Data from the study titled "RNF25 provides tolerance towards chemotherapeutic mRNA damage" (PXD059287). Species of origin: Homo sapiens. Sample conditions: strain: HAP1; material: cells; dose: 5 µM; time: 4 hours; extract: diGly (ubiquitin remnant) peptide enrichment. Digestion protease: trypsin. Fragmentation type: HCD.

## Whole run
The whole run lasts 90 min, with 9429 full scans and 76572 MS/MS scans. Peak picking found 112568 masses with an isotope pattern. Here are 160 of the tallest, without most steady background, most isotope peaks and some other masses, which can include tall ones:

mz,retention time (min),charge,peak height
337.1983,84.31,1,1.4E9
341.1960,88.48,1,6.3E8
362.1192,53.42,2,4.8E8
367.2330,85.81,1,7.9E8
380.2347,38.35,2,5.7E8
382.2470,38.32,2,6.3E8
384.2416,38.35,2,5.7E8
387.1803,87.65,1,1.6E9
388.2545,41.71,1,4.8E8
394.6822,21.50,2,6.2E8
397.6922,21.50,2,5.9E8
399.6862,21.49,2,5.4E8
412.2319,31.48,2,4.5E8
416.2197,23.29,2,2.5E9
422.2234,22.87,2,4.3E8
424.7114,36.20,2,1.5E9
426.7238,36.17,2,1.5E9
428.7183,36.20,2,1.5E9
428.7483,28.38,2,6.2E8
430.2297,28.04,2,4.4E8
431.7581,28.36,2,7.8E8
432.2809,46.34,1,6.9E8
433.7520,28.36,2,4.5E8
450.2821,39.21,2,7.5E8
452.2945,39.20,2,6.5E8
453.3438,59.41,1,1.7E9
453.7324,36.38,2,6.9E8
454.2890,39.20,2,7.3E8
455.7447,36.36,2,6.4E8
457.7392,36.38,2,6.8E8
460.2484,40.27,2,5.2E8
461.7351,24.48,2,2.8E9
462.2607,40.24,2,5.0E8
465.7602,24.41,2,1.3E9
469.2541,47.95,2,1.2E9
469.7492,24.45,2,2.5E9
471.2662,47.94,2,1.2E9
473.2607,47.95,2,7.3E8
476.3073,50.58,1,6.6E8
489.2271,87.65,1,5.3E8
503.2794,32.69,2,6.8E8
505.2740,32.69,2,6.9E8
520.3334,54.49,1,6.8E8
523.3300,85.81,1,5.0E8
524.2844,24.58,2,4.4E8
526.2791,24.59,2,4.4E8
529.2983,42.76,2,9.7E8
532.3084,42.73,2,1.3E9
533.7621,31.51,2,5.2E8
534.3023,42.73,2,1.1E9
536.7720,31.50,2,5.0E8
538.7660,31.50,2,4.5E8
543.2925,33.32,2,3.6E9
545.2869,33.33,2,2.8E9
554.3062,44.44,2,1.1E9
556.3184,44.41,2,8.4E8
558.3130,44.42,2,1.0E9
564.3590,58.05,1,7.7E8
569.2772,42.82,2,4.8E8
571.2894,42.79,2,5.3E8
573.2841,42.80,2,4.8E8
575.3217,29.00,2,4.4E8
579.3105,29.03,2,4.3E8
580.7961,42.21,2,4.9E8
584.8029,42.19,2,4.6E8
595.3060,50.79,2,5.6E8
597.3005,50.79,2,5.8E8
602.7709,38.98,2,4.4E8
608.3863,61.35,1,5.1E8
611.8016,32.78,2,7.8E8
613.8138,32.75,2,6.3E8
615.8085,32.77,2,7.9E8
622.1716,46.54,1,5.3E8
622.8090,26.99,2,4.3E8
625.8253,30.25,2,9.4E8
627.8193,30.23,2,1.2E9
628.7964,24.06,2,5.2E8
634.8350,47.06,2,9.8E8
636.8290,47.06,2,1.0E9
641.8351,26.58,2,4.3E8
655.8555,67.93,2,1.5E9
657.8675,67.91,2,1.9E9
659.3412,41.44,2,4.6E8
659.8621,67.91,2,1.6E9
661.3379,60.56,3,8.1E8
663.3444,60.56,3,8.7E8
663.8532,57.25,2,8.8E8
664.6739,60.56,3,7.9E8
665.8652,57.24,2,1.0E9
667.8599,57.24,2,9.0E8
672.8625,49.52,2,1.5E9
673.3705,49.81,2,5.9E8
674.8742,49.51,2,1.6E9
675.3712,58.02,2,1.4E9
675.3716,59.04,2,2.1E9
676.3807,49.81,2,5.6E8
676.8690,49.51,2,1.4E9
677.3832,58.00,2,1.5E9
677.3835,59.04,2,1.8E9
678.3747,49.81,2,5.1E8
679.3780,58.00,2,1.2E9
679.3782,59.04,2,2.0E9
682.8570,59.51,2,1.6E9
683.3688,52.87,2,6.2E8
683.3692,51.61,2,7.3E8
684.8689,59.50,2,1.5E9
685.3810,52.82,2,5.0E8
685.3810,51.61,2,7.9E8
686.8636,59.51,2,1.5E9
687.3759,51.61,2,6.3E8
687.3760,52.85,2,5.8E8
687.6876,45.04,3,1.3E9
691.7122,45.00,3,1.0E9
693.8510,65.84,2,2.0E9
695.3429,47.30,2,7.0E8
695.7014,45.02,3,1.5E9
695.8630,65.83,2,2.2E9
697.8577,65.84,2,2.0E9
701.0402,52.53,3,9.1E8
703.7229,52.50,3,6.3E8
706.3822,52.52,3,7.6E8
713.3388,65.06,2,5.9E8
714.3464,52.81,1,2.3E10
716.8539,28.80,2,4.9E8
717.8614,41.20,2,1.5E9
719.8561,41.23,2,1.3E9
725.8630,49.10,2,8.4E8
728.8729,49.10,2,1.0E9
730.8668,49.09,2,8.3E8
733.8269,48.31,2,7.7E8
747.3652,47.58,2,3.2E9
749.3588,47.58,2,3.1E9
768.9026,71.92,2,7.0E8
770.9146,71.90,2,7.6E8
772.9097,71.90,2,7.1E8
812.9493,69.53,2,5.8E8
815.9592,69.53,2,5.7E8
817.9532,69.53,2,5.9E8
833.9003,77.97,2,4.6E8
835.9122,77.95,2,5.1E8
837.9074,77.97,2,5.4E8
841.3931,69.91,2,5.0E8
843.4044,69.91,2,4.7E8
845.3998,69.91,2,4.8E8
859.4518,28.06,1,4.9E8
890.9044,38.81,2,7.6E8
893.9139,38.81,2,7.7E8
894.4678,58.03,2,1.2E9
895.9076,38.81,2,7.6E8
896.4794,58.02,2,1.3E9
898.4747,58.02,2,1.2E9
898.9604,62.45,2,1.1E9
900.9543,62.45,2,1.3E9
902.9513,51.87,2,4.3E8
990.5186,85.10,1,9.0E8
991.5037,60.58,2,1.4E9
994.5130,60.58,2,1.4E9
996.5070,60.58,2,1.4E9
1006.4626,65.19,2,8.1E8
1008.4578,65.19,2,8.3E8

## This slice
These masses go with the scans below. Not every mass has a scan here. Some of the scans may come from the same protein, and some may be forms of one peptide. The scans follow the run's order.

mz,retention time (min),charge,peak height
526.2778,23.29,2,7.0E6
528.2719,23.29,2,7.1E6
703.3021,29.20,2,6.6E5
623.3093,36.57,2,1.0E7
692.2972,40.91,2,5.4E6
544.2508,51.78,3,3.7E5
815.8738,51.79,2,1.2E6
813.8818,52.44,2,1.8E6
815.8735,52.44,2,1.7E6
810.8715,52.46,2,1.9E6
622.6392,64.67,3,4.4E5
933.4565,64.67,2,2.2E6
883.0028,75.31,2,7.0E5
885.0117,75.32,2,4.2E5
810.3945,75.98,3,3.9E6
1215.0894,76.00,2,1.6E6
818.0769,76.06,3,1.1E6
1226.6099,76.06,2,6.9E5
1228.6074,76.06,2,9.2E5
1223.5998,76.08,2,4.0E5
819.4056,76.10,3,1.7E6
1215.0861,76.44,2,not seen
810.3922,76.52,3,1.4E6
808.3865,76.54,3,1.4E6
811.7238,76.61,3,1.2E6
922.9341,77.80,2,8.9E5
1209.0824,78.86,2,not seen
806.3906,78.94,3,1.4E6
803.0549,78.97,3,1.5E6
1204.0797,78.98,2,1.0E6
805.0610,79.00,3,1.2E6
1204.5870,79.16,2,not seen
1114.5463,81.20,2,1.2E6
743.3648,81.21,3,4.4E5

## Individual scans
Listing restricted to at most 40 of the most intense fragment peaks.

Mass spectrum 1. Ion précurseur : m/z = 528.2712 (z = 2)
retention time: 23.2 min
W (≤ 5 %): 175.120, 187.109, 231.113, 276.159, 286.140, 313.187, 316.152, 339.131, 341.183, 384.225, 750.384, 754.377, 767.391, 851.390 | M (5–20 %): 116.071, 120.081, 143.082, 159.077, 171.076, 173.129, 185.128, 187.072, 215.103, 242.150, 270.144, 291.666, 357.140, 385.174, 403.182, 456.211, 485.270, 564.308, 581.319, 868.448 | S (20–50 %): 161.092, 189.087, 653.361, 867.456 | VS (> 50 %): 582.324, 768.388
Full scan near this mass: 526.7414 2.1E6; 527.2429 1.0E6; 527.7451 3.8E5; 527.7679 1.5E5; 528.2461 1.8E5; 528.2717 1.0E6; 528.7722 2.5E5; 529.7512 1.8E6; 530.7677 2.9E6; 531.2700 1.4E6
Best candidate: STVDAPTAAGR[Label:13C(6)15N(4)]
Certainty: 0.99
From: T-complex protein 1 subunit eta (CCT7, Q99832)
Interpreted peaks: 582.324 [y6], 768.388 [y8], 653.361 [y7], 189.087 [b2], 867.456 [y9], 161.092 [a2], 270.144 [b3-H2O], 171.076 [b2-H2O], 143.082 [int AA], 215.103 [int VD], 291.666 [y6 2+], 159.077 [int DA-CO], 403.182 [b4], 485.270 [y5], 564.308 [y6-H2O], 187.072 [int DA], 242.150 [y2], 385.174 [b4-H2O], 456.211 [b5-H2O], 185.128 [y1], 286.140 [int VDA], 313.187 [y3], 316.152 [int TVD], 384.225 [y4], 750.384 [y8-H2O], 341.183 [int APTA], 187.109 [int VD-CO]

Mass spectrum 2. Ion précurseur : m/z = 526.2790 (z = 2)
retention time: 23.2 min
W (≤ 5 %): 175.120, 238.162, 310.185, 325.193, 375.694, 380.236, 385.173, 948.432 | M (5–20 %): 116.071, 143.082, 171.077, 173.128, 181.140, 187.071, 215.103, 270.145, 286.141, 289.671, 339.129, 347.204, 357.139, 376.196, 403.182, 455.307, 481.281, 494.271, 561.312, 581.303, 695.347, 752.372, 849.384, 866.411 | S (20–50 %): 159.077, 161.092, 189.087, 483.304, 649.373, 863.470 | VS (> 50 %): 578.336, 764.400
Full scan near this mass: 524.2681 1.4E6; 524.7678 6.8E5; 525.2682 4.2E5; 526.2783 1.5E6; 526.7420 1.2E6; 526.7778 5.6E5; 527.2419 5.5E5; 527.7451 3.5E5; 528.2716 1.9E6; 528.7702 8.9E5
Against scan 1, the neutral mass is about 3.98 Da lighter. Recurring here: that scan's b2 and b4. Shifted by that mass: scan 1's y1 to 181.140, y2 to 238.162, y4 to 380.236, y5 to 481.281, y6 to 578.336.
Best candidate: STVDAPTAAGR[Label:13C(6)]
Certainty: 0.99
From: T-complex protein 1 subunit eta (CCT7, Q99832)
Interpreted peaks: 578.336 [y6], 764.400 [y8], 649.373 [y7], 189.087 [b2], 863.470 [y9], 159.077 [int DA-CO], 161.092 [a2], 270.145 [b3-H2O], 171.077 [b2-H2O], 289.671 [y6 2+], 187.071 [int DA], 215.103 [int VD], 143.082 [int AA], 481.281 [y5], 403.182 [b4], 181.140 [y1], 561.312 [y6-NH3], 286.141 [int VDA], 380.236 [y4], 385.173 [b4-H2O], 325.193 [y7 2+], 238.162 [y2]

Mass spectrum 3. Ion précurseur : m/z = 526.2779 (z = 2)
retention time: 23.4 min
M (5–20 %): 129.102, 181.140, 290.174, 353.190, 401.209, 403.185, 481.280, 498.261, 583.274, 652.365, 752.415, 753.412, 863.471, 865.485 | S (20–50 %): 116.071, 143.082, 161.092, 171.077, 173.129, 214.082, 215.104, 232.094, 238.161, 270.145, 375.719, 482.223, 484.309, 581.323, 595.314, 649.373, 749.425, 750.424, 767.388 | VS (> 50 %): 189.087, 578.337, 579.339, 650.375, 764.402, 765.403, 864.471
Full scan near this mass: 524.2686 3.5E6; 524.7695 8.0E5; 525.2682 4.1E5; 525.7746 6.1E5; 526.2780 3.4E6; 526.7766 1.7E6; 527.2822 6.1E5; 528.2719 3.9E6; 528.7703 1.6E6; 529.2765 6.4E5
Same precursor as scan 2 and at about the same time. Shared peaks include scan 2's b4, y1, y2, y5, y6, y7, y8 and y9.
Best candidate: STVDAPTAAGR[Label:13C(6)]
Certainty: 0.99
From: T-complex protein 1 subunit eta (CCT7, Q99832)
Interpreted peaks: 578.337 [y6], 189.087 [b2], 764.402 [y8], 649.373 [y7], 161.092 [a2], 270.145 [b3-H2O], 238.161 [y2], 171.077 [b2-H2O], 181.140 [y1], 403.185 [b4], 481.280 [y5], 863.471 [y9]

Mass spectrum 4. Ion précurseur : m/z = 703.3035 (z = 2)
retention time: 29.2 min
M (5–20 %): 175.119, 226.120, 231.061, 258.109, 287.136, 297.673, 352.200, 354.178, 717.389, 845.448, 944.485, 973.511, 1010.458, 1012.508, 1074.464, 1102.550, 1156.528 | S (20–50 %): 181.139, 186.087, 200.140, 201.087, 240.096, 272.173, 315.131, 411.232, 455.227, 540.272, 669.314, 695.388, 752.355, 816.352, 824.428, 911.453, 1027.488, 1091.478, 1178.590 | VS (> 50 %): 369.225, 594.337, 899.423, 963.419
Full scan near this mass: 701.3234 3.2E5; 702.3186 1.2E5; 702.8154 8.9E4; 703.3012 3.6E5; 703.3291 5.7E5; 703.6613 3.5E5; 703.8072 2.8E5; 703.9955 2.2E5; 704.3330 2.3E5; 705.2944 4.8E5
Best candidate: GGAEQFM[Oxidation]EETER[Label:13C(6)]
Certainty: 0.99
From: T-complex protein 1 subunit eta (CCT7, Q99832)
Interpreted peaks: 963.419 [y7], 899.423 [y7-CH4SO], 816.352 [y6], 669.314 [y5], 186.087 [b3], 1091.478 [y8], 181.139 [y1], 752.355 [y6-CH4SO], 411.232 [y3], 240.096 [int GAE-H2O], 540.272 [y4], 315.131 [b4], 258.109 [int GAE], 1156.528 [y9-CH4SO], 287.136 [a4]

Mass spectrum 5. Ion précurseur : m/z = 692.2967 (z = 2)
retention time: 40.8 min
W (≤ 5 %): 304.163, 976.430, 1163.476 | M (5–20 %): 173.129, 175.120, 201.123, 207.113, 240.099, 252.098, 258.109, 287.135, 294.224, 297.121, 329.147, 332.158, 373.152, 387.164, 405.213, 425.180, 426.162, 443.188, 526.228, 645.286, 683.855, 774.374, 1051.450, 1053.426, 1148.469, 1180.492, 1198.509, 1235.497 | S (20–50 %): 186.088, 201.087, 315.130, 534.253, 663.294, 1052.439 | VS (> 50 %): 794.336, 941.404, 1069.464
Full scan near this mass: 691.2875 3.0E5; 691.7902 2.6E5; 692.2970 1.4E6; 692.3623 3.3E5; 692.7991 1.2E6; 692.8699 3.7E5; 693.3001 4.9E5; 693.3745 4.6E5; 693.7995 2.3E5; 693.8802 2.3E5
Compared with scan 4, the neutral mass is about 22.01 Da lighter. The peaks in common include scan 4's b3 and b4. Moved by the same mass: scan 4's y6 to 794.336, y7 to 941.404, y8 to 1069.464.
Best candidate: GGAEQFMEETER
Certainty: 0.99
From: T-complex protein 1 subunit eta (CCT7, Q99832)
Interpreted peaks: 941.404 [y7], 794.336 [y6], 1069.464 [y8], 663.294 [y5], 186.088 [b3], 534.253 [y4], 1052.439 [y8-NH3], 201.087 [int AE], 315.130 [b4], 175.120 [y1], 258.109 [int EQ], 405.213 [y3], 240.099 [int EQ-H2O], 287.135 [y2-NH3], 526.228 [y8-H2O 2+], 1198.509 [y9], 297.121 [b4-H2O], 443.188 [b5], 645.286 [y5-H2O], 1051.450 [y8-H2O], 426.162 [b5-NH3], 329.147 [int AEQ], 425.180 [b5-H2O], 1180.492 [y9-H2O], 304.163 [y2]

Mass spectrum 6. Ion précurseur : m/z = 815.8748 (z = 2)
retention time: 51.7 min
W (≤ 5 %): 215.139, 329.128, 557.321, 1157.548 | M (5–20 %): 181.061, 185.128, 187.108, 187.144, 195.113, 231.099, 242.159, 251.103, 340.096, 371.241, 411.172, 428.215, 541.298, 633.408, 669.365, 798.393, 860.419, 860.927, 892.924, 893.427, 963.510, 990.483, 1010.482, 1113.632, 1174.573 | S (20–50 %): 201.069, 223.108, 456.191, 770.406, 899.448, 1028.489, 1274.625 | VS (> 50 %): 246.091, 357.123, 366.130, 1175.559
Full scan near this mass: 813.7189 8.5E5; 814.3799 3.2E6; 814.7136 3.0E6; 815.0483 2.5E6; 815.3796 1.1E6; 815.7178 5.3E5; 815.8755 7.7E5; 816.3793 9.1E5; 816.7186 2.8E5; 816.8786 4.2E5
Best candidate: C[+125.0477]QVFEETQIGGER[+10.0083]
Certainty: 0.90
From: T-complex protein 1 subunit eta (CCT7, Q99832)
Interpreted peaks: 357.123 [b2], 1175.559 [y10], 1274.625 [y11], 1028.489 [y9], 201.069 [a1], 899.448 [y8], 456.191 [b3], 770.406 [y7], 428.215 [y4], 541.298 [y5], 340.096 [b2-NH3], 669.365 [y6], 185.128 [y1], 1010.482 [y9-H2O], 231.099 [int ET], 329.128 [a2], 1157.548 [y10-H2O]

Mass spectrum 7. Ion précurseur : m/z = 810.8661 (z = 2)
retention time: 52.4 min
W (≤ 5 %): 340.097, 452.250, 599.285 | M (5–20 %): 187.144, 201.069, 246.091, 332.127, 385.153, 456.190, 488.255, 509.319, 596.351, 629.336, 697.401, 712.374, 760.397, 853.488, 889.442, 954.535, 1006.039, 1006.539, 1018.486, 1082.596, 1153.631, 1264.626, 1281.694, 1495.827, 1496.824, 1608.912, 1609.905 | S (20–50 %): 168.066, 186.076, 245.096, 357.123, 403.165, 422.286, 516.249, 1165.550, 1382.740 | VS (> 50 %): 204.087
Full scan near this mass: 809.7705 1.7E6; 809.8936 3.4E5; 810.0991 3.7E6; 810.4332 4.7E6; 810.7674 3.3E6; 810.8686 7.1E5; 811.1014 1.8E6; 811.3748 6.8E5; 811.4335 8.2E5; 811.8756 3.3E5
Relative to scan 6, the neutral mass is about 10.02 Da lighter. The peaks in common include scan 6's b2 and b3. Moved by the same mass: scan 6's y7 to 760.397, y8 to 889.442, y9 to 1018.486, y10 to 1165.550, y11 to 1264.626.
Best candidate: C[+125.0477]QVFEETQIGGER
Certainty: 0.90
From: T-complex protein 1 subunit eta (CCT7, Q99832)
Interpreted peaks: 357.123 [b2], 1165.550 [y10], 1264.626 [y11], 1018.486 [y9], 889.442 [y8], 456.190 [b3], 201.069 [a1], 760.397 [y7], 340.097 [b2-NH3]

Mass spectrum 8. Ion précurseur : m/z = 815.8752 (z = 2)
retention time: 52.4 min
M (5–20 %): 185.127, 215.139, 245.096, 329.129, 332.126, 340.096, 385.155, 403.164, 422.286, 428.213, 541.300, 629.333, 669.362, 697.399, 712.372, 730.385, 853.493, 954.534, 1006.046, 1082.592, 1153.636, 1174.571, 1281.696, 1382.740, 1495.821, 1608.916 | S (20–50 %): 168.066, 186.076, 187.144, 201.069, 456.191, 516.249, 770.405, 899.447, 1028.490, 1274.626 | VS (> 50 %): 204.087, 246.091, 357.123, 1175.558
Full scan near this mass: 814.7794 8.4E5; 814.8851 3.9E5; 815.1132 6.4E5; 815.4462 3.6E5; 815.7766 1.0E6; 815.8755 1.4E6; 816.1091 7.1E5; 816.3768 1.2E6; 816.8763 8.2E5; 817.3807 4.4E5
The same precursor as scan 6. The peaks in common include that scan's y4, y5, y6, y7, y8, y9, y10 and y11.
Best candidate: C[+125.0477]QVFEETQIGGER[+10.0083]
Certainty: 0.90
From: T-complex protein 1 subunit eta (CCT7, Q99832)
Interpreted peaks: 357.123 [b2], 1175.558 [y10], 1274.626 [y11], 1028.490 [y9], 201.069 [a1], 899.447 [y8], 456.191 [b3], 770.405 [y7], 428.213 [y4], 340.096 [b2-NH3], 541.300 [y5], 669.362 [y6], 185.127 [y1], 329.129 [a2]

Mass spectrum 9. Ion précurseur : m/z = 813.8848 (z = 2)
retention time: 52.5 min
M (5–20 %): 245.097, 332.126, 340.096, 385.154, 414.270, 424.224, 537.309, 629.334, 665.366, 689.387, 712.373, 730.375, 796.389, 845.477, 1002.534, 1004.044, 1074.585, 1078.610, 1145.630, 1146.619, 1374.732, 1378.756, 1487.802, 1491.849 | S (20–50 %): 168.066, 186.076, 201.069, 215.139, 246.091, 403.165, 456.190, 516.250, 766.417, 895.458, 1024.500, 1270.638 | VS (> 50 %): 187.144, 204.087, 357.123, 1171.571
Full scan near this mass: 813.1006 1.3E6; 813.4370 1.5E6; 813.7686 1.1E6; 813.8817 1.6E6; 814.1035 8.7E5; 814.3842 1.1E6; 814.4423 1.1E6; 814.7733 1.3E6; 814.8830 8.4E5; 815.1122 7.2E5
Compared with scan 7, this peptide measures about 6.04 Da heavier. Shared peaks include scan 7's b2 and b3. Shifted by that mass: scan 7's y7 to 766.417, y9 to 1024.500, y10 to 1171.571, y11 to 1270.638.
Best candidate: C[+125.0477]QVFEETQIGGER[+6.0201]
Certainty: 0.90
From: T-complex protein 1 subunit eta (CCT7, Q99832)
Interpreted peaks: 357.123 [b2], 1171.571 [y10], 1270.638 [y11], 1024.500 [y9], 201.069 [a1], 895.458 [y8], 766.417 [y7], 456.190 [b3], 424.224 [y4], 340.096 [b2-NH3], 537.309 [y5], 665.366 [y6]

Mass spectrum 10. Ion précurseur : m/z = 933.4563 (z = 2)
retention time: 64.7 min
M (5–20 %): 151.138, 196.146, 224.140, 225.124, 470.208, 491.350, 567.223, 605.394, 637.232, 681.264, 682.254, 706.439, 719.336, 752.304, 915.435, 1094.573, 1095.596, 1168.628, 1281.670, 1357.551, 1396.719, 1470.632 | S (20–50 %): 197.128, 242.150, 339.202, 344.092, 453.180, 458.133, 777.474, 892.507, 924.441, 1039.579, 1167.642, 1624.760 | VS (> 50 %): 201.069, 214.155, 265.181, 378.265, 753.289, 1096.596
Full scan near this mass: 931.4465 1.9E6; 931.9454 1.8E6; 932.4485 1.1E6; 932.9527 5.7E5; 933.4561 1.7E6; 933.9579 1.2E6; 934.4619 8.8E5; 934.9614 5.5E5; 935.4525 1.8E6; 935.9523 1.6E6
Best candidate: QLC[+125.0477]DNAGFDATNILNK[+4.0251]
Certainty: 0.90
From: T-complex protein 1 subunit eta (CCT7, Q99832)
Interpreted peaks: 214.155 [a2], 1096.596 [y10], 753.289 [b6-NH3], 265.181 [y2], 378.265 [y3], 1624.760 [y14], 892.507 [y8], 924.441 [p-H2O 2+], 1167.642 [y11], 242.150 [b2], 1039.579 [y9], 458.133 [int C[+125.0477]DN], 453.180 [b3-NH3], 777.474 [y7], 344.092 [int C[+125.0477]D], 151.138 [y1], 1396.719 [y13], 706.439 [y6], 1357.551 [b12-H2O], 605.394 [y5], 682.254 [b5-NH3], 1281.670 [y12], 224.140 [b2-H2O], 567.223 [b4-H2O], 491.350 [y4], 225.124 [b2-NH3], 752.304 [b6-H2O], 1470.632 [b13-H2O], 470.208 [b3], 681.264 [b5-H2O]

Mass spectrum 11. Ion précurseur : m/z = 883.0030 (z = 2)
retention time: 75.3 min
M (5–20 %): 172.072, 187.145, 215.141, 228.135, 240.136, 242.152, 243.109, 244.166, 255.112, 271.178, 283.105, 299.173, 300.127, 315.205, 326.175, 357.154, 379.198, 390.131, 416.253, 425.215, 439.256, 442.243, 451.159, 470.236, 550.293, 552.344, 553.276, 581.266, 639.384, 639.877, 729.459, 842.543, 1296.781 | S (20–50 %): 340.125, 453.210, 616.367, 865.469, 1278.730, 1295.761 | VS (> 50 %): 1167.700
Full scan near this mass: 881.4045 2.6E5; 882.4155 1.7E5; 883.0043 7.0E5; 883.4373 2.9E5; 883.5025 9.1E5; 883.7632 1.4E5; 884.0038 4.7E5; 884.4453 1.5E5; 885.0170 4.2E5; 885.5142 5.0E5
Best candidate: GNAGGIQPDLLISLTAPK
Certainty: 0.98
From: NAD(P)H-hydrate epimerase (NAXE, Q8NCW5)
Interpreted peaks: 1167.700 [y11], 340.125 [b5-NH3], 616.367 [y6], 1295.761 [y12], 453.210 [b6-NH3], 1278.730 [y12-NH3], 244.166 [y2], 172.072 [b2], 442.243 [a6], 581.266 [b7-NH3], 639.384 [y12-H2O 2+], 729.459 [y7], 187.145 [int LT-CO], 357.154 [b5], 439.256 [int PDLL], 283.105 [b4-NH3], 470.236 [b6], 300.127 [b4], 842.543 [y8], 299.173 [int GIQ], 215.141 [int LT], 315.205 [y3], 639.877 [y12-NH3 2+], 242.152 [int IQ], 228.135 [int GGI], 243.109 [b3], 416.253 [y4], 552.344 [int PDLLI]

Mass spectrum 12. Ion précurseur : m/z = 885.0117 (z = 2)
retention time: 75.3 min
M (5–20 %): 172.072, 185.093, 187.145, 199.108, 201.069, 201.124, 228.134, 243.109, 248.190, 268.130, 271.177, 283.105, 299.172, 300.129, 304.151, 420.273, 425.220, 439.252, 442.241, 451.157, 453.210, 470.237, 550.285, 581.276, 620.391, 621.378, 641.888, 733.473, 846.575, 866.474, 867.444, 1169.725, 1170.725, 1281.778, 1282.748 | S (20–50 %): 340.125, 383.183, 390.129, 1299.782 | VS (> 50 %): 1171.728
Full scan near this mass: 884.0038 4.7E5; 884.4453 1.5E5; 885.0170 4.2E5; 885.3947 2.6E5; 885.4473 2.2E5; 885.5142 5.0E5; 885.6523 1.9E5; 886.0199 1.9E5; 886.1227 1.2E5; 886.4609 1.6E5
Relative to scan 11, the neutral mass is about 4.02 Da heavier. Shared peaks include that scan's b2, b3, b4 and b6. Moved by the same mass: that scan's y2 to 248.190, y4 to 420.273, y6 to 620.391, y7 to 733.473, y11 to 1171.728.
Best candidate: GNAGGIQPDLLISLTAPK[Label:2H(4)]
Certainty: 0.95
From: NAD(P)H-hydrate epimerase (NAXE, Q8NCW5)
Interpreted peaks: 1171.728 [y11], 340.125 [b5-NH3], 1299.782 [y12], 453.210 [b6-NH3], 248.190 [y2], 620.391 [y6], 1282.748 [y12-NH3], 172.072 [b2], 470.237 [b6], 228.134 [int GGI], 442.241 [a6], 439.252 [int PDLL], 1281.778 [y12-H2O], 299.172 [int GIQ], 581.276 [b7-NH3], 300.129 [b4], 283.105 [b4-NH3], 243.109 [b3], 733.473 [y7], 641.888 [y12-NH3 2+], 420.273 [y4], 201.124 [int IS]

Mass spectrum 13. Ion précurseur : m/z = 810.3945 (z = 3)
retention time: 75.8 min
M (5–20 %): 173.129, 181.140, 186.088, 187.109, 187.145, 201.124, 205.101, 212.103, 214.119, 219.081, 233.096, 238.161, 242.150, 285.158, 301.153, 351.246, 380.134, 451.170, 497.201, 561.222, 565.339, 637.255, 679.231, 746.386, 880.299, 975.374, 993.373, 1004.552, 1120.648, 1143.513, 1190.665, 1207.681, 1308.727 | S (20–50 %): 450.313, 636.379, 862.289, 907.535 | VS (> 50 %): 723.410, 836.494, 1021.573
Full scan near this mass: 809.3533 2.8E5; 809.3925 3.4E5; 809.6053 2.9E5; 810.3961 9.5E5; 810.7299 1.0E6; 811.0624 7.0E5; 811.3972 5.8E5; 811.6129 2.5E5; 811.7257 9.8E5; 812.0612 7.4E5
Best candidate: TMM[+15.9949]AC[+125.0477]GGSIQTSVNALSADVLGR[+6.0201]
Certainty: 0.85
From: T-complex protein 1 subunit eta (CCT7, Q99832)
Interpreted peaks: 723.410 [y7], 1021.573 [y10], 836.494 [y8], 907.535 [y9], 636.379 [y6], 450.313 [y4], 862.289 [b8-H2O], 1120.648 [y11], 565.339 [y5], 880.299 [b8], 205.101 [a2], 1207.681 [y12], 238.161 [y2], 380.134 [b3], 1308.727 [y13], 975.374 [b9-H2O], 233.096 [b2], 451.170 [b4], 219.081 [int M[+15.9949]A], 1004.552 [y10-NH3], 181.140 [y1], 993.373 [b9], 351.246 [y3], 679.231 [b5], 173.129 [int SI-CO], 201.124 [int SI], 186.088 [int NA], 187.109 [int SV], 242.150 [int IQ], 285.158 [int VNA], 214.119 [int VN], 1190.665 [y12-NH3], 301.153 [int SVN]

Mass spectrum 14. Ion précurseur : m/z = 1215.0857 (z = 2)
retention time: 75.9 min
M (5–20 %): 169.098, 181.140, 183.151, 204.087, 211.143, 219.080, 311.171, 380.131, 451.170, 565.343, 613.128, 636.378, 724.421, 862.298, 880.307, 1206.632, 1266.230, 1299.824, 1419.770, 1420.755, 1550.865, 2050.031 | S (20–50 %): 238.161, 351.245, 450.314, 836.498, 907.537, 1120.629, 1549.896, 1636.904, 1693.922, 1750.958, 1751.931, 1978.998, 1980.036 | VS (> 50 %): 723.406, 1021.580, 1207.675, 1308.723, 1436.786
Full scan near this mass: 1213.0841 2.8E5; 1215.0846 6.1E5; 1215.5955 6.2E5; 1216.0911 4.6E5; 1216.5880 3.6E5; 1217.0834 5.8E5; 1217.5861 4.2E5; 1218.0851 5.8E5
The same neutral mass as scan 13, at another charge and at about the same time. Shared peaks include that scan's y6, y7, y8, y9, y10, y11, y12 and y13.
Best candidate: TMM[+15.9949]AC[+125.0477]GGSIQTSVNALSADVLGR[+6.0201]
Certainty: 0.60
Competing matches: TM[+15.9949]MAC[+125.0477]GGSIQTSVNALSADVLGR[+6.0201] (0.30)
The peaks do not settle the modification site.
From: T-complex protein 1 subunit eta (CCT7, Q99832)
Interpreted peaks (top candidate): 1436.786 [y14], 1308.723 [y13], 723.406 [y7], 1207.675 [y12], 1021.580 [y10], 1750.958 [y18], 836.498 [y8], 1978.998 [y19], 450.314 [y4], 1636.904 [y16], 1693.922 [y17], 238.161 [y2], 1120.629 [y11], 351.245 [y3], 907.537 [y9], 2050.031 [y20], 636.378 [y6], 380.131 [b3], 181.140 [y1], 451.170 [b4], 1419.770 [y14-NH3], 862.298 [b8-H2O], 219.080 [int M[+15.9949]A], 565.343 [y5], 880.307 [b8]

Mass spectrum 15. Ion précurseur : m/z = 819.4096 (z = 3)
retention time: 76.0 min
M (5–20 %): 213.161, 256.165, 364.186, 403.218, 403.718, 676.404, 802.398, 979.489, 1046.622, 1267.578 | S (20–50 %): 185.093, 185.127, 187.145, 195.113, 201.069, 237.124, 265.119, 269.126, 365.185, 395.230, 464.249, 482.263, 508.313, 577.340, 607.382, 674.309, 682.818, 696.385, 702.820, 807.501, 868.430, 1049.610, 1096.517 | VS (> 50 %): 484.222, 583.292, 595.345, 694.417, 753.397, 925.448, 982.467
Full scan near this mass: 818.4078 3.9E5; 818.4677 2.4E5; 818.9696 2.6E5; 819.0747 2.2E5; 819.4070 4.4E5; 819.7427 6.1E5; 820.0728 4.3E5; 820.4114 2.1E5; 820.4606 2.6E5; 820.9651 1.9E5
Best candidate: SPPTVLVIC[+125.0477]GPGNNGGDGLVC[+125.0477]AR[+10.0083]
Certainty: 0.90
From: NAD(P)H-hydrate epimerase (NAXE, Q8NCW5)
Interpreted peaks: 753.397 [y6], 982.467 [y9], 694.417 [b7], 583.292 [y4], 484.222 [y3], 925.448 [y8], 595.345 [b6], 185.093 [b2], 1096.517 [y10], 682.818 [y13 2+], 395.230 [int PPTV], 674.309 [y13-NH3 2+], 185.127 [y1], 482.263 [b5], 464.249 [b5-H2O], 577.340 [b6-H2O], 508.313 [int PPTVL], 269.126 [int PGN], 807.501 [b8], 868.430 [y7], 696.385 [y5], 195.113 [int PP], 702.820 [y14-NH3 2+], 607.382 [int PPTVLV], 365.185 [b4-H2O], 1267.578 [y12], 676.404 [b7-H2O], 256.165 [y2], 213.161 [int VL]

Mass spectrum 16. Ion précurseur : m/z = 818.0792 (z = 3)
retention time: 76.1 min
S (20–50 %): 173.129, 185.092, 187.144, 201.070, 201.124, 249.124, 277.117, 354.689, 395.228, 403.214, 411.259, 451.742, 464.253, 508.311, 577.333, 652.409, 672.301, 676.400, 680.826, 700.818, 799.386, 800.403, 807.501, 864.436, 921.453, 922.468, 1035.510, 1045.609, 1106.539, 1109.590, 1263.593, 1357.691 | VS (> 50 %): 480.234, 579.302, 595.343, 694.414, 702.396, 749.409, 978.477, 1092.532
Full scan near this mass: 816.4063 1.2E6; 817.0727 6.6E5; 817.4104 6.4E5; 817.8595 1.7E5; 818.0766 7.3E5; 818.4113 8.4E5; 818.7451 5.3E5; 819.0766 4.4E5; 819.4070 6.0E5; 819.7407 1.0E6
Against scan 15, this peptide measures about 3.99 Da lighter. Recurring here: scan 15's b2, b6, b7 and b8. Shifted by that mass: that scan's y3 to 480.234, y4 to 579.302, y6 to 749.409, y7 to 864.436, y8 to 921.453.
Best candidate: SPPTVLVIC[+125.0477]GPGNNGGDGLVC[+125.0477]AR[+6.0201]
Certainty: 0.90
From: NAD(P)H-hydrate epimerase (NAXE, Q8NCW5)
Interpreted peaks: 978.477 [y9], 749.409 [y6], 694.414 [b7], 480.234 [y3], 579.302 [y4], 595.343 [b6], 1092.532 [y10], 921.453 [y8], 173.129 [int TV-CO], 672.301 [y13-NH3 2+], 864.436 [y7], 185.092 [b2], 1035.510 [y19 2+], 680.826 [y13 2+], 807.501 [b8], 464.253 [b5-H2O], 676.400 [b7-H2O], 395.228 [int PPTV], 1263.593 [y12], 577.333 [b6-H2O], 508.311 [int PPTVL], 201.124 [int TV], 700.818 [y14-NH3 2+], 411.259 [int PTVL]

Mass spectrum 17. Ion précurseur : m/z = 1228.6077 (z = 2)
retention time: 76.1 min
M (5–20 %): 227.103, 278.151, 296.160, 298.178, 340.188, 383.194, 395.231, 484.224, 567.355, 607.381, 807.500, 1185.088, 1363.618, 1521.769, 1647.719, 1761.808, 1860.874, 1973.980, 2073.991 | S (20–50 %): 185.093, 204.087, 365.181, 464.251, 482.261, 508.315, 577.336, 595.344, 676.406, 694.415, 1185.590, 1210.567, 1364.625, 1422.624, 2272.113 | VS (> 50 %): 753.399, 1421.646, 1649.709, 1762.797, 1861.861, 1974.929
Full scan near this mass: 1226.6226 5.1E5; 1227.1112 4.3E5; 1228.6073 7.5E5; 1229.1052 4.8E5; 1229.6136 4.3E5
The same neutral mass as scan 15, in a different charge state and at about the same time. The peaks in common include scan 15's b2, b5, b6, b7, b8, y3 and y6.
Best candidate: SPPTVLVIC[+125.0477]GPGNNGGDGLVC[+125.0477]AR[+10.0083]
Certainty: 0.90
From: NAD(P)H-hydrate epimerase (NAXE, Q8NCW5)
Interpreted peaks: 1649.709 [y15], 1762.797 [y16], 1421.646 [y14], 1861.861 [y17], 753.399 [y6], 1974.929 [y18], 694.415 [b7], 595.344 [b6], 1364.625 [y13], 464.251 [b5-H2O], 577.336 [b6-H2O], 482.261 [b5], 676.406 [b7-H2O], 365.181 [b4-H2O], 185.093 [b2], 1185.590 [y22 2+ M+1], 1210.567 [y11], 508.315 [int PPTVL], 395.231 [int PPTV], 807.500 [b8], 296.160 [int PPT], 607.381 [int PPTVLV], 383.194 [b4], 2073.991 [y19], 278.151 [int PPT-H2O], 1185.088 [y22 2+], 567.355 [a6], 484.224 [y3], 298.178 [int PTV]

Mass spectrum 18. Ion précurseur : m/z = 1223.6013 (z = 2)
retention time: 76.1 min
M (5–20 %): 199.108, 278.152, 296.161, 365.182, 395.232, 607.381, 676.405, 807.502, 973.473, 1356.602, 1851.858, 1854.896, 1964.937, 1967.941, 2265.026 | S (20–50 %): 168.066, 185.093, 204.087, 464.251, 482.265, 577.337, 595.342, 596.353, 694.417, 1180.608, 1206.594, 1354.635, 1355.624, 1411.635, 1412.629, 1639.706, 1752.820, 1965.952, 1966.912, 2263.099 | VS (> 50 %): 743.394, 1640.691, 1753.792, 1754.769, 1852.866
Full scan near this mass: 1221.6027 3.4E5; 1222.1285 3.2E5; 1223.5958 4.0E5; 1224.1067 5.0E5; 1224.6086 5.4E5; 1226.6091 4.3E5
Compared with scan 16, this peptide measures about 6.03 Da lighter. The peaks in common include scan 16's b2, b6, b7 and b8. Moved by the same mass: scan 16's y6 to 743.394.
Best candidate: SPPTVLVIC[+125.0477]GPGNNGGDGLVC[+125.0477]AR
Certainty: 0.90
From: NAD(P)H-hydrate epimerase (NAXE, Q8NCW5)
Interpreted peaks: 743.394 [y6], 595.342 [b6], 1412.629 [y14 M+1], 1639.706 [y15], 694.417 [b7], 1411.635 [y14], 464.251 [b5-H2O], 185.093 [b2], 577.337 [b6-H2O], 1354.635 [y13], 482.265 [b5], 676.405 [b7-H2O], 607.381 [int PPTVLV], 365.182 [b4-H2O], 1851.858 [y17], 395.232 [int PPTV], 1964.937 [y18], 278.152 [int PPT-H2O], 807.502 [b8], 296.161 [int PPT]

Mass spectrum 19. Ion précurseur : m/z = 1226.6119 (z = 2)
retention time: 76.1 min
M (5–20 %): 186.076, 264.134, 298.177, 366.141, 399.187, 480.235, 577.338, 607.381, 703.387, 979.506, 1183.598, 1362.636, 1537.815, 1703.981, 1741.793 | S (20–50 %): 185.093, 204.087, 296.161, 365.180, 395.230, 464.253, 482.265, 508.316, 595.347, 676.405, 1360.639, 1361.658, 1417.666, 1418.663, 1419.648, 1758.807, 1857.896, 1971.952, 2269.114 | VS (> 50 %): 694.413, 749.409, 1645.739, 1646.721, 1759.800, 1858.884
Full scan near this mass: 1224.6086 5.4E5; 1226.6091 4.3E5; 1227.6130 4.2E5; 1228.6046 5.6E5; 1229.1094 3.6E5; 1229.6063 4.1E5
Same neutral mass as scan 16, in a different charge state and at about the same time. Recurring here: that scan's b2, b6, b7, y3 and y6.
Best candidate: SPPTVLVIC[+125.0477]GPGNNGGDGLVC[+125.0477]AR[+6.0201]
Certainty: 0.90
From: NAD(P)H-hydrate epimerase (NAXE, Q8NCW5)
Interpreted peaks: 749.409 [y6], 694.413 [b7], 1418.663 [y14 M+1], 595.347 [b6], 1417.666 [y14], 185.093 [b2], 676.405 [b7-H2O], 1758.807 [y16], 464.253 [b5-H2O], 395.230 [int PPTV], 1360.639 [y13], 482.265 [b5], 508.316 [int PPTVL], 365.180 [b4-H2O], 296.161 [int PPT], 1741.793 [y16-NH3], 607.381 [int PPTVLV], 480.235 [y3], 577.338 [b6-H2O], 298.177 [int PTV], 264.134 [b3-H2O]

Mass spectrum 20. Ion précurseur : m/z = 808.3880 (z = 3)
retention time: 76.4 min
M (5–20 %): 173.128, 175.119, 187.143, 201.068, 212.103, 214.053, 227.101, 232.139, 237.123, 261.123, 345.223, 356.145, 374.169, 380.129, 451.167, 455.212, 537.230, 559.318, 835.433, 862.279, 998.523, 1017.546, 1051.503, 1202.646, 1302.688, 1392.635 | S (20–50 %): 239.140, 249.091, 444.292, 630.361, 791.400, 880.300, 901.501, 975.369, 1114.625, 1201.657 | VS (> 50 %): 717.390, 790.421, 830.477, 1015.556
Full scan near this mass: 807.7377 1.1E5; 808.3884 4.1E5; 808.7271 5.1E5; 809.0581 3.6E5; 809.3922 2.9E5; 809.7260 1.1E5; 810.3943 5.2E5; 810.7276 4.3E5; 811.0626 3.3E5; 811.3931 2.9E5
Against scan 13, this peptide measures about 6.02 Da lighter. Recurring here: that scan's b3, b4 and b8. Moved by the same mass: scan 13's y1 to 175.119, y2 to 232.139, y3 to 345.223, y4 to 444.292, y5 to 559.318.
Best candidate: TM[+15.9949]MAC[+125.0477]GGSIQTSVNALSADVLGR
Certainty: 0.85
Competing matches: TMM[+15.9949]AC[+125.0477]GGSIQTSVNALSADVLGR (0.05)
The peaks do not settle the modification site.
From: T-complex protein 1 subunit eta (CCT7, Q99832)
Interpreted peaks (top candidate): 717.390 [y7], 1015.556 [y10], 830.477 [y8], 249.091 [b2], 630.361 [y6], 901.501 [y9], 444.292 [y4], 1201.657 [y12], 880.300 [b8], 975.369 [b9-H2O], 1114.625 [y11], 862.279 [b8-H2O], 380.129 [b3], 1302.688 [y13], 559.318 [y5], 232.139 [y2], 345.223 [y3], 175.119 [y1], 451.167 [b4], 998.523 [y10-NH3], 835.433 [y17-H2O 2+]

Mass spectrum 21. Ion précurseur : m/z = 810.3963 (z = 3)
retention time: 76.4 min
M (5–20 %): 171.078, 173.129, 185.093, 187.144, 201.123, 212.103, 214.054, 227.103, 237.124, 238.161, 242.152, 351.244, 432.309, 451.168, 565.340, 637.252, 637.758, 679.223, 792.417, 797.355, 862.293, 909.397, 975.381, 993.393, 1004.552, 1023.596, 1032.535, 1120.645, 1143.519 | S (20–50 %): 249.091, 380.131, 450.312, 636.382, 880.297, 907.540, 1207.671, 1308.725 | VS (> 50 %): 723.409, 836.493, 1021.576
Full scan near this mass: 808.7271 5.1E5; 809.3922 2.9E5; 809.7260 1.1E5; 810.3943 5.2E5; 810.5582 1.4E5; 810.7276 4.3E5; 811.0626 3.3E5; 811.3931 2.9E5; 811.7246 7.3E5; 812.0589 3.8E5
The same precursor as scan 13. A modification may sit on another residue here, which would move the fragments between the two sites. The peaks in common include scan 13's y6, y7, y8, y9, y10, y11, y12 and y13.
Best candidate: TM[+15.9949]MAC[+125.0477]GGSIQTSVNALSADVLGR[+6.0201]
Certainty: 0.85
From: T-complex protein 1 subunit eta (CCT7, Q99832)
Interpreted peaks: 1021.576 [y10], 723.409 [y7], 836.493 [y8], 249.091 [b2], 907.540 [y9], 450.312 [y4], 636.382 [y6], 1308.725 [y13], 380.131 [b3], 880.297 [b8], 1207.671 [y12], 451.168 [b4], 975.381 [b9-H2O], 238.161 [y2], 565.340 [y5], 862.293 [b8-H2O], 1120.645 [y11], 993.393 [b9], 201.123 [int SI], 351.244 [y3], 242.152 [int IQ], 1004.552 [y10-NH3], 679.223 [b5], 185.093 [b2-CH4SO], 173.129 [int SI-CO]

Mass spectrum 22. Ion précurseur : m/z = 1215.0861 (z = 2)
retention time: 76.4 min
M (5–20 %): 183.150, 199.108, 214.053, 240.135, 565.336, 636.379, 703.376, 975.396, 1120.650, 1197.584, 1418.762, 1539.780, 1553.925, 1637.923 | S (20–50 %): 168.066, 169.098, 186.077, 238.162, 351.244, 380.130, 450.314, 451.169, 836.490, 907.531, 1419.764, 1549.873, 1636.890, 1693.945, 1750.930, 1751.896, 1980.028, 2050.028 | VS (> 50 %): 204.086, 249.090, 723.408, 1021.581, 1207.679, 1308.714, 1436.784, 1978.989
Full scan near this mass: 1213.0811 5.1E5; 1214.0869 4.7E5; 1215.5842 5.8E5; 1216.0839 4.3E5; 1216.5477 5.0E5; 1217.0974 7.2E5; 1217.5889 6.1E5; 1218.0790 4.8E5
The same neutral mass as scan 13, at another charge. A modification may sit on another residue here, which would move the fragments between the two sites. Recurring here: that scan's y6, y7, y8, y9, y10, y11, y12 and y13.
Best candidate: TM[+15.9949]MAC[+125.0477]GGSIQTSVNALSADVLGR[+6.0201]
Certainty: 0.85
From: T-complex protein 1 subunit eta (CCT7, Q99832)
Interpreted peaks: 1436.784 [y14], 1207.679 [y12], 1308.714 [y13], 249.090 [b2], 723.408 [y7], 1021.581 [y10], 1978.989 [y19], 380.130 [b3], 1549.873 [y15], 1750.930 [y18], 450.314 [y4], 451.169 [b4], 907.531 [y9], 2050.028 [y20], 836.490 [y8], 1636.890 [y16], 238.162 [y2], 1419.764 [y14-NH3], 1693.945 [y17], 351.244 [y3], 1418.762 [y14-H2O], 1120.650 [y11], 565.336 [y5], 636.379 [y6]

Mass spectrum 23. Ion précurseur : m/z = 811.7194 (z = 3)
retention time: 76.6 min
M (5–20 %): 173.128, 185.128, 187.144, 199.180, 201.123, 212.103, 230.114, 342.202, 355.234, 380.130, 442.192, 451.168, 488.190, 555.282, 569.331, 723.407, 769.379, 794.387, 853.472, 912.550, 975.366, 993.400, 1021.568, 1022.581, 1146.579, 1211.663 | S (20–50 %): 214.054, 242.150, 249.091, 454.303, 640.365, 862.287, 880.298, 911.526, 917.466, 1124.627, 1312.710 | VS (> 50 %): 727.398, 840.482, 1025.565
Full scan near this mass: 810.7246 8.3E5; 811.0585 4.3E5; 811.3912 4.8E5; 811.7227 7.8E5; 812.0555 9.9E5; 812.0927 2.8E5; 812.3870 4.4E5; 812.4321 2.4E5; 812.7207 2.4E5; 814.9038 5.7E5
Against scan 20, the neutral mass is about 9.99 Da heavier. The peaks in common include scan 20's b2, b3, b4 and b8. Shifted by that mass: that scan's y6 to 640.365, y7 to 727.398, y8 to 840.482, y10 to 1025.565, y11 to 1124.627.
Best candidate: TM[+15.9949]MAC[+125.0477]GGSIQTSVNALSADVLGR[+10.0083]
Certainty: 0.85
From: T-complex protein 1 subunit eta (CCT7, Q99832)
Interpreted peaks: 727.398 [y7], 1025.565 [y10], 840.482 [y8], 249.091 [b2], 911.526 [y9], 640.365 [y6], 242.150 [y2], 454.303 [y4], 1124.627 [y11], 862.287 [b8-H2O], 880.298 [b8], 1312.710 [y13], 1211.663 [y12], 380.130 [b3], 569.331 [y5], 451.168 [b4], 173.128 [int SI-CO], 201.123 [int SI], 975.366 [b9-H2O], 185.128 [y1], 355.234 [y3], 212.103 [int QT-H2O], 230.114 [int QT]

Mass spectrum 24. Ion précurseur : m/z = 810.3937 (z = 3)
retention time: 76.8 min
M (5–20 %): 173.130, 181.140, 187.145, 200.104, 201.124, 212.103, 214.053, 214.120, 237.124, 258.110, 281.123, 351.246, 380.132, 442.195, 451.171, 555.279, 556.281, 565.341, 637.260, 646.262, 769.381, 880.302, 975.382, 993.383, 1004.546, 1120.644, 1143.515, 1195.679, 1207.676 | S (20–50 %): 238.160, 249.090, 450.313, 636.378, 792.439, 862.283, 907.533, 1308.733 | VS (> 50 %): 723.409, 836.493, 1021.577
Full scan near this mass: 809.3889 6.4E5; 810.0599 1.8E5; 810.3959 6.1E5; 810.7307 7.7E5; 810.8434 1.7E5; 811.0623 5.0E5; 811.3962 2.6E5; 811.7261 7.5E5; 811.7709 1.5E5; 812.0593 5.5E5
The same neutral mass as scan 22, in a different charge state and at about the same time. Recurring here: scan 22's y6, y7, y8, y9, y10, y11, y12 and y13.
Best candidate: TM[+15.9949]MAC[+125.0477]GGSIQTSVNALSADVLGR[+6.0201]
Certainty: 0.85
From: T-complex protein 1 subunit eta (CCT7, Q99832)
Interpreted peaks: 723.409 [y7], 1021.577 [y10], 836.493 [y8], 249.090 [b2], 907.533 [y9], 636.378 [y6], 862.283 [b8-H2O], 450.313 [y4], 238.160 [y2], 1308.733 [y13], 880.302 [b8], 1207.676 [y12], 565.341 [y5], 380.132 [b3], 1120.644 [y11], 975.382 [b9-H2O], 173.130 [int SI-CO], 1004.546 [y10-NH3], 451.171 [b4], 214.120 [int VN], 201.124 [int SI], 181.140 [y1], 351.246 [y3], 993.383 [b9]

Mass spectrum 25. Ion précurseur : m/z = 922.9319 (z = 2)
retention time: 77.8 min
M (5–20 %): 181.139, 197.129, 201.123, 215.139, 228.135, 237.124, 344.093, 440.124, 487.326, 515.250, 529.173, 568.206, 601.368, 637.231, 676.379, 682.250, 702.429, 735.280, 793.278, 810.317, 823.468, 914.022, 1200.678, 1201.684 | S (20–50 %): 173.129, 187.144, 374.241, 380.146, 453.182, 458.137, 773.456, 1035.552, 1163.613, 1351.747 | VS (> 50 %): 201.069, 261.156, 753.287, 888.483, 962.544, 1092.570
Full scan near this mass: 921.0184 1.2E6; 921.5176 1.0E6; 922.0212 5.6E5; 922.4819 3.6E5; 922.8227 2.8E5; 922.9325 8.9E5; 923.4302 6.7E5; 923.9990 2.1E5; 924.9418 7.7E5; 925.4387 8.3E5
Best candidate: [-17.0265]-QLC[+125.0477]DNAGFDATNILNK
Certainty: 0.90
From: T-complex protein 1 subunit eta (CCT7, Q99832)
Interpreted peaks: 753.287 [b6], 1092.570 [y10], 261.156 [y2], 888.483 [y8], 453.182 [b3], 374.241 [y3], 458.137 [int C[+125.0477]DN], 773.456 [y7], 1163.613 [y11], 1035.552 [y9], 601.368 [y5], 228.135 [int NI], 487.326 [y4], 344.093 [int C[+125.0477]D], 568.206 [b4], 793.278 [b7-NH3], 682.250 [b5], 529.173 [int C[+125.0477]DNA], 810.317 [b7], 735.280 [b6-H2O], 197.129 [a2]

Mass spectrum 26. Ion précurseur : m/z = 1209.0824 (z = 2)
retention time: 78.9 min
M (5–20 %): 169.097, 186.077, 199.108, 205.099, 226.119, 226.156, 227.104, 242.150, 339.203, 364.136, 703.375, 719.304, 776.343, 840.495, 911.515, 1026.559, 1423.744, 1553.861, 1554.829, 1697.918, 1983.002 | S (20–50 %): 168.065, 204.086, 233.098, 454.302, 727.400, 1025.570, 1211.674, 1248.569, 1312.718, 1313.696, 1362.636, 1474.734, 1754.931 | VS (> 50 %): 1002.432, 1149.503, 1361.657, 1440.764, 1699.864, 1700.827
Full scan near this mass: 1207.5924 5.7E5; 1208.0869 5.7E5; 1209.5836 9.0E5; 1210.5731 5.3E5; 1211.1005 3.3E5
Compared with scan 23, this peptide measures about 15.99 Da lighter. Shared peaks include scan 23's y2, y4, y7, y8, y9, y10, y12 and y13. Shifted by that mass: that scan's b2 to 233.098, b3 to 364.136.
Best candidate: TMMAC[+125.0477]GGSIQTSVNALSADVLGR[+10.0083]
Certainty: 0.90
From: T-complex protein 1 subunit eta (CCT7, Q99832)
Interpreted peaks: 1440.764 [y14], 1312.718 [y13], 727.400 [y7], 1211.674 [y12], 1025.570 [y10], 233.098 [b2], 454.302 [y4], 1754.931 [y18], 205.099 [a2], 1983.002 [y19], 364.136 [b3], 242.150 [y2], 1553.861 [y15], 911.515 [y9], 1423.744 [y14-NH3], 1697.918 [y17], 840.495 [y8]

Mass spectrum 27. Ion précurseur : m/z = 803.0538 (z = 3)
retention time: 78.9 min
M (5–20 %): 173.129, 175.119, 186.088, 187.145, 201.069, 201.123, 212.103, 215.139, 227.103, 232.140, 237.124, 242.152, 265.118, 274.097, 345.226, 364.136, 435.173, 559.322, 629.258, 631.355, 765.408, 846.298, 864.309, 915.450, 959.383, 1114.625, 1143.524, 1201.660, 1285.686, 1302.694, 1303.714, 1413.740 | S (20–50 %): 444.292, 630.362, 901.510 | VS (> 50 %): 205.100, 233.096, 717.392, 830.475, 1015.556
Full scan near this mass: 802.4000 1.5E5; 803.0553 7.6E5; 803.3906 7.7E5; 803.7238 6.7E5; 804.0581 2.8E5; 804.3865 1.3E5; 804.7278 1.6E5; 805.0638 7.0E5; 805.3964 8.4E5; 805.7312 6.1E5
Relative to scan 26, this peptide measures about 10.01 Da lighter. Shared peaks include scan 26's b2 and b3. Moved by the same mass: scan 26's y2 to 232.140, y4 to 444.292, y7 to 717.392, y8 to 830.475, y9 to 901.510.
Best candidate: TMMAC[+125.0477]GGSIQTSVNALSADVLGR
Certainty: 0.90
From: T-complex protein 1 subunit eta (CCT7, Q99832)
Interpreted peaks: 717.392 [y7], 1015.556 [y10], 830.475 [y8], 205.100 [a2], 233.096 [b2], 444.292 [y4], 901.510 [y9], 630.362 [y6], 1114.625 [y11], 232.140 [y2], 559.322 [y5], 1302.694 [y13], 846.298 [b8-H2O], 364.136 [b3], 1201.660 [y12], 959.383 [b9-H2O], 435.173 [b4], 345.226 [y3], 186.088 [int NA], 864.309 [b8], 173.129 [int SI-CO], 242.152 [int IQ], 201.123 [int SI], 175.119 [y1], 1285.686 [y13-NH3], 1413.740 [y14-NH3]

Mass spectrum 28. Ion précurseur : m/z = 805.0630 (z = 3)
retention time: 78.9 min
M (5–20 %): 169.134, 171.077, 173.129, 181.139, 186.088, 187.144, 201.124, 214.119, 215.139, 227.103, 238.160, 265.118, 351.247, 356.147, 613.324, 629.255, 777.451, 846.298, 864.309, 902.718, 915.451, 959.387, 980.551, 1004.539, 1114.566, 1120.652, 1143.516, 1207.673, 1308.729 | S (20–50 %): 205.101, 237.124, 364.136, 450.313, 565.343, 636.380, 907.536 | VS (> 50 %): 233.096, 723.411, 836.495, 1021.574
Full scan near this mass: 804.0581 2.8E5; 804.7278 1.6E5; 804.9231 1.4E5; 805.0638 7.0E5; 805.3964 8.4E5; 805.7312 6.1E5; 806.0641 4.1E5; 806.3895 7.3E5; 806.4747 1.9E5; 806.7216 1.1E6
Relative to scan 27, this peptide measures about 6.03 Da heavier. Recurring here: scan 27's b2, b3 and b8. Shifted by that mass: scan 27's y3 to 351.247, y4 to 450.313, y5 to 565.343, y6 to 636.380, y7 to 723.411.
Best candidate: TMMAC[+125.0477]GGSIQTSVNALSADVLGR[+6.0201]
Certainty: 0.90
From: T-complex protein 1 subunit eta (CCT7, Q99832)
Interpreted peaks: 723.411 [y7], 1021.574 [y10], 836.495 [y8], 233.096 [b2], 205.101 [a2], 450.313 [y4], 636.380 [y6], 907.536 [y9], 565.343 [y5], 364.136 [b3], 1120.652 [y11], 1308.729 [y13], 846.298 [b8-H2O], 238.160 [y2], 173.129 [int SI-CO], 959.387 [b9-H2O], 351.247 [y3], 1207.673 [y12], 864.309 [b8], 1004.539 [y10-NH3], 201.124 [int SI], 181.139 [y1], 214.119 [int VN], 186.088 [int NA]

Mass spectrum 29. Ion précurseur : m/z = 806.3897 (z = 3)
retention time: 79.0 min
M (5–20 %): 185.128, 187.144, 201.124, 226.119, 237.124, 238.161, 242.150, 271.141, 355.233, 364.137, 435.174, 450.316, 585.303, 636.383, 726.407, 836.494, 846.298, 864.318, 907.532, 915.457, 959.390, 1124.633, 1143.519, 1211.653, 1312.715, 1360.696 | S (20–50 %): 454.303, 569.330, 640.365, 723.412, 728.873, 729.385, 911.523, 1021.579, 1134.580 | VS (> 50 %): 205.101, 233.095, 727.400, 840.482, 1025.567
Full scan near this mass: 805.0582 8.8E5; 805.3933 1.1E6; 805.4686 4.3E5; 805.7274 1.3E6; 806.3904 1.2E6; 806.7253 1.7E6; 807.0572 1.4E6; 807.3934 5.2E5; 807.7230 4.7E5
The same neutral mass as scan 26, at another charge and at about the same time. The peaks in common include scan 26's y2, y4, y7, y8, y9, y10, y12 and y13.
Best candidate: TMMAC[+125.0477]GGSIQTSVNALSADVLGR[+10.0083]
Certainty: 0.90
From: T-complex protein 1 subunit eta (CCT7, Q99832)
Interpreted peaks: 727.400 [y7], 1025.567 [y10], 205.101 [a2], 233.095 [b2], 840.482 [y8], 911.523 [y9], 640.365 [y6], 454.303 [y4], 569.330 [y5], 364.137 [b3], 242.150 [y2], 1124.633 [y11], 846.298 [b8-H2O], 1211.653 [y12], 185.128 [y1], 1312.715 [y13], 201.124 [int SI], 864.318 [b8], 355.233 [y3], 959.390 [b9-H2O], 435.174 [b4]

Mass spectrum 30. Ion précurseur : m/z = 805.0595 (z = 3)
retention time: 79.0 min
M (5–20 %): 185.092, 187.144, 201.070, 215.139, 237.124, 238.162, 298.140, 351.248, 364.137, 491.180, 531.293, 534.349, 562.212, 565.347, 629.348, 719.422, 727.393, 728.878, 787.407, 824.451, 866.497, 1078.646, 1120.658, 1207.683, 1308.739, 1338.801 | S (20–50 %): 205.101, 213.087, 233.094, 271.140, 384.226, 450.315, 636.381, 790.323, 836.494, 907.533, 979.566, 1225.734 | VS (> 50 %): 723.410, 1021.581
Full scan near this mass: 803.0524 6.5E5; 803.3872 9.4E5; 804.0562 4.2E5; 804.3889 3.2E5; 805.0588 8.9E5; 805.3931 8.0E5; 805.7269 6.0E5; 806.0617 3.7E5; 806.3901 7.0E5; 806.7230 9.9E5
The same precursor as scan 28 and at about the same time. Recurring here: scan 28's y6, y7, y8, y9, y10, y11, y12 and y13.
Best candidate: TMMAC[+125.0477]GGSIQTSVNALSADVLGR[+6.0201]
Certainty: 0.90
From: T-complex protein 1 subunit eta (CCT7, Q99832)
Interpreted peaks: 723.410 [y7], 1021.581 [y10], 233.094 [b2], 836.494 [y8], 205.101 [a2], 907.533 [y9], 636.381 [y6], 450.315 [y4], 364.137 [b3], 565.347 [y5], 238.162 [y2], 1308.739 [y13], 1207.683 [y12], 1120.658 [y11], 351.248 [y3]

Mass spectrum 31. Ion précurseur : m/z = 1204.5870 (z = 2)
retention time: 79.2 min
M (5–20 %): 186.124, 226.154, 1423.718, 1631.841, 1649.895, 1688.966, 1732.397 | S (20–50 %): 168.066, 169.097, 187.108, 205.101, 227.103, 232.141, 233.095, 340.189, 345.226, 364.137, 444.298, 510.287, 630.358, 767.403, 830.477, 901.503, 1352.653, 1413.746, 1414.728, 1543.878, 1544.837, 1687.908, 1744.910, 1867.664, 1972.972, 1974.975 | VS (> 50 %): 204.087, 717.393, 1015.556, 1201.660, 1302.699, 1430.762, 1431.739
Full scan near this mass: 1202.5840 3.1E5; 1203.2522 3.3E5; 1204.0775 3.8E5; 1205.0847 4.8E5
Best candidate: TMMAC[+125.0477]GGSIQTSVNALSADVLGR isolated at M+1
Certainty: 0.90
From: T-complex protein 1 subunit eta (CCT7, Q99832)
Interpreted peaks: 1430.762 [y14], 1302.699 [y13], 717.393 [y7], 1201.660 [y12], 1015.556 [y10], 233.095 [b2], 1744.910 [y18], 187.108 [int SV], 830.477 [y8], 364.137 [b3], 232.141 [y2], 444.298 [y4], 1972.972 [y19], 1413.746 [y14-NH3], 901.503 [y9], 345.226 [y3], 169.097 [int SV-H2O], 1687.908 [y17], 205.101 [a2], 630.358 [y6]

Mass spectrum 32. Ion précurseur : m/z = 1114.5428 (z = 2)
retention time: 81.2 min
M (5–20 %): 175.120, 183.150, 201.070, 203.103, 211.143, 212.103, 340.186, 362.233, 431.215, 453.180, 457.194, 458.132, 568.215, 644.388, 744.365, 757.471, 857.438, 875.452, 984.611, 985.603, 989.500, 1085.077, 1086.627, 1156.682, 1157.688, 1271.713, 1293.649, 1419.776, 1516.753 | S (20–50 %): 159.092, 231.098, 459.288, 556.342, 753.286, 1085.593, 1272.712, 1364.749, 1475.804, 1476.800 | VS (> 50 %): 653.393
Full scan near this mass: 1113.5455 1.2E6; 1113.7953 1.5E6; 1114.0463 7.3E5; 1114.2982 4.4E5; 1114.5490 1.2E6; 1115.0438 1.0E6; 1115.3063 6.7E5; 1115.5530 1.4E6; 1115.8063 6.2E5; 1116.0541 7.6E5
Compared with scan 25, the neutral mass is about 383.22 Da heavier. Shared peaks include that scan's b3, b4 and b6. Shifted by that mass: scan 25's y2 to 644.388 (y4 here), y3 to 757.471 (y5 here), y5 to 984.611 (y7 here), y7 to 1156.682 (y9 here), y8 to 1271.713 (y10 here).
Best candidate: [-17.0265]-QLC[+125.0477]DNAGFDATNILNK[+114.0429]LR
Certainty: 0.90
From: T-complex protein 1 subunit eta (CCT7, Q99832)
Interpreted peaks: 753.286 [b6], 1475.804 [y12], 757.471 [y5], 1271.713 [y10], 644.388 [y4], 453.180 [b3], 175.120 [y1], 1156.682 [y9], 984.611 [y7], 568.215 [b4]

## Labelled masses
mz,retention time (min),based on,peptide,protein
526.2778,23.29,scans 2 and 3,STVDAPTAAGR[Label:13C(6)],CCT7
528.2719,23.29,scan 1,STVDAPTAAGR[Label:13C(6)15N(4)],CCT7
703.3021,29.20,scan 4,GGAEQFM[Oxidation]EETER[Label:13C(6)],CCT7
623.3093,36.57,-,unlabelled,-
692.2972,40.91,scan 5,GGAEQFMEETER,CCT7
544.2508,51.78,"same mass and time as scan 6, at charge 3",C[+125.0477]QVFEETQIGGER[+10.0083],CCT7
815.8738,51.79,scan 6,C[+125.0477]QVFEETQIGGER[+10.0083],CCT7
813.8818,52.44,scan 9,C[+125.0477]QVFEETQIGGER[+6.0201],CCT7
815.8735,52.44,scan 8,C[+125.0477]QVFEETQIGGER[+10.0083],CCT7
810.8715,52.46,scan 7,C[+125.0477]QVFEETQIGGER,CCT7
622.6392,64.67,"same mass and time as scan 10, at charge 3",QLC[+125.0477]DNAGFDATNILNK[+4.0251],CCT7
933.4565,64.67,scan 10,QLC[+125.0477]DNAGFDATNILNK[+4.0251],CCT7
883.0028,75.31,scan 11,GNAGGIQPDLLISLTAPK,NAXE
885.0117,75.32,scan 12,GNAGGIQPDLLISLTAPK[Label:2H(4)],NAXE
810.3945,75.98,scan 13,TMM[+15.9949]AC[+125.0477]GGSIQTSVNALSADVLGR[+6.0201],CCT7
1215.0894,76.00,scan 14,TMM[+15.9949]AC[+125.0477]GGSIQTSVNALSADVLGR[+6.0201] (site uncertain),CCT7
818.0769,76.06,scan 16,SPPTVLVIC[+125.0477]GPGNNGGDGLVC[+125.0477]AR[+6.0201],NAXE
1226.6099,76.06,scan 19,SPPTVLVIC[+125.0477]GPGNNGGDGLVC[+125.0477]AR[+6.0201],NAXE
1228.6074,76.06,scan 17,SPPTVLVIC[+125.0477]GPGNNGGDGLVC[+125.0477]AR[+10.0083],NAXE
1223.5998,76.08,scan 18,SPPTVLVIC[+125.0477]GPGNNGGDGLVC[+125.0477]AR,NAXE
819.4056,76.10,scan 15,SPPTVLVIC[+125.0477]GPGNNGGDGLVC[+125.0477]AR[+10.0083],NAXE
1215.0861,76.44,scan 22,TM[+15.9949]MAC[+125.0477]GGSIQTSVNALSADVLGR[+6.0201],CCT7
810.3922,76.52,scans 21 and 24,TM[+15.9949]MAC[+125.0477]GGSIQTSVNALSADVLGR[+6.0201],CCT7
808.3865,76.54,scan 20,TM[+15.9949]MAC[+125.0477]GGSIQTSVNALSADVLGR (site uncertain),CCT7
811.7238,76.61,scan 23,TM[+15.9949]MAC[+125.0477]GGSIQTSVNALSADVLGR[+10.0083],CCT7
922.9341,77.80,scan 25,[-17.0265]-QLC[+125.0477]DNAGFDATNILNK,CCT7
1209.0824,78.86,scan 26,TMMAC[+125.0477]GGSIQTSVNALSADVLGR[+10.0083],CCT7
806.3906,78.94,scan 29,TMMAC[+125.0477]GGSIQTSVNALSADVLGR[+10.0083],CCT7
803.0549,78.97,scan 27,TMMAC[+125.0477]GGSIQTSVNALSADVLGR,CCT7
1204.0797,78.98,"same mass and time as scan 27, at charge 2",TMMAC[+125.0477]GGSIQTSVNALSADVLGR,CCT7
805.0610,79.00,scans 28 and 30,TMMAC[+125.0477]GGSIQTSVNALSADVLGR[+6.0201],CCT7
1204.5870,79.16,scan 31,TMMAC[+125.0477]GGSIQTSVNALSADVLGR isolated at M+1,CCT7
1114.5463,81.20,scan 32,[-17.0265]-QLC[+125.0477]DNAGFDATNILNK[+114.0429]LR,CCT7
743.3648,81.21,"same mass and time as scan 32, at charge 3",[-17.0265]-QLC[+125.0477]DNAGFDATNILNK[+114.0429]LR,CCT7

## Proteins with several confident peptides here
- Scans 1, 2, 3, 4, 5, 6, 7, 8, 9, 10, 13, 14, 20, 21, 22, 23, 24, 25, 26, 27, 28, 29, 30, 31 and 32: 6 peptides of T-complex protein 1 subunit eta (CCT7, Q99832). These scans cover residues 322-357, 376-387, 448-465 and 525-535 of its 543 residues.
- Scans 11, 12, 15, 16, 17, 18 and 19: 2 peptides of NAD(P)H-hydrate epimerase (NAXE, Q8NCW5). These scans cover residues 107-129 and 228-245 of its 288 residues.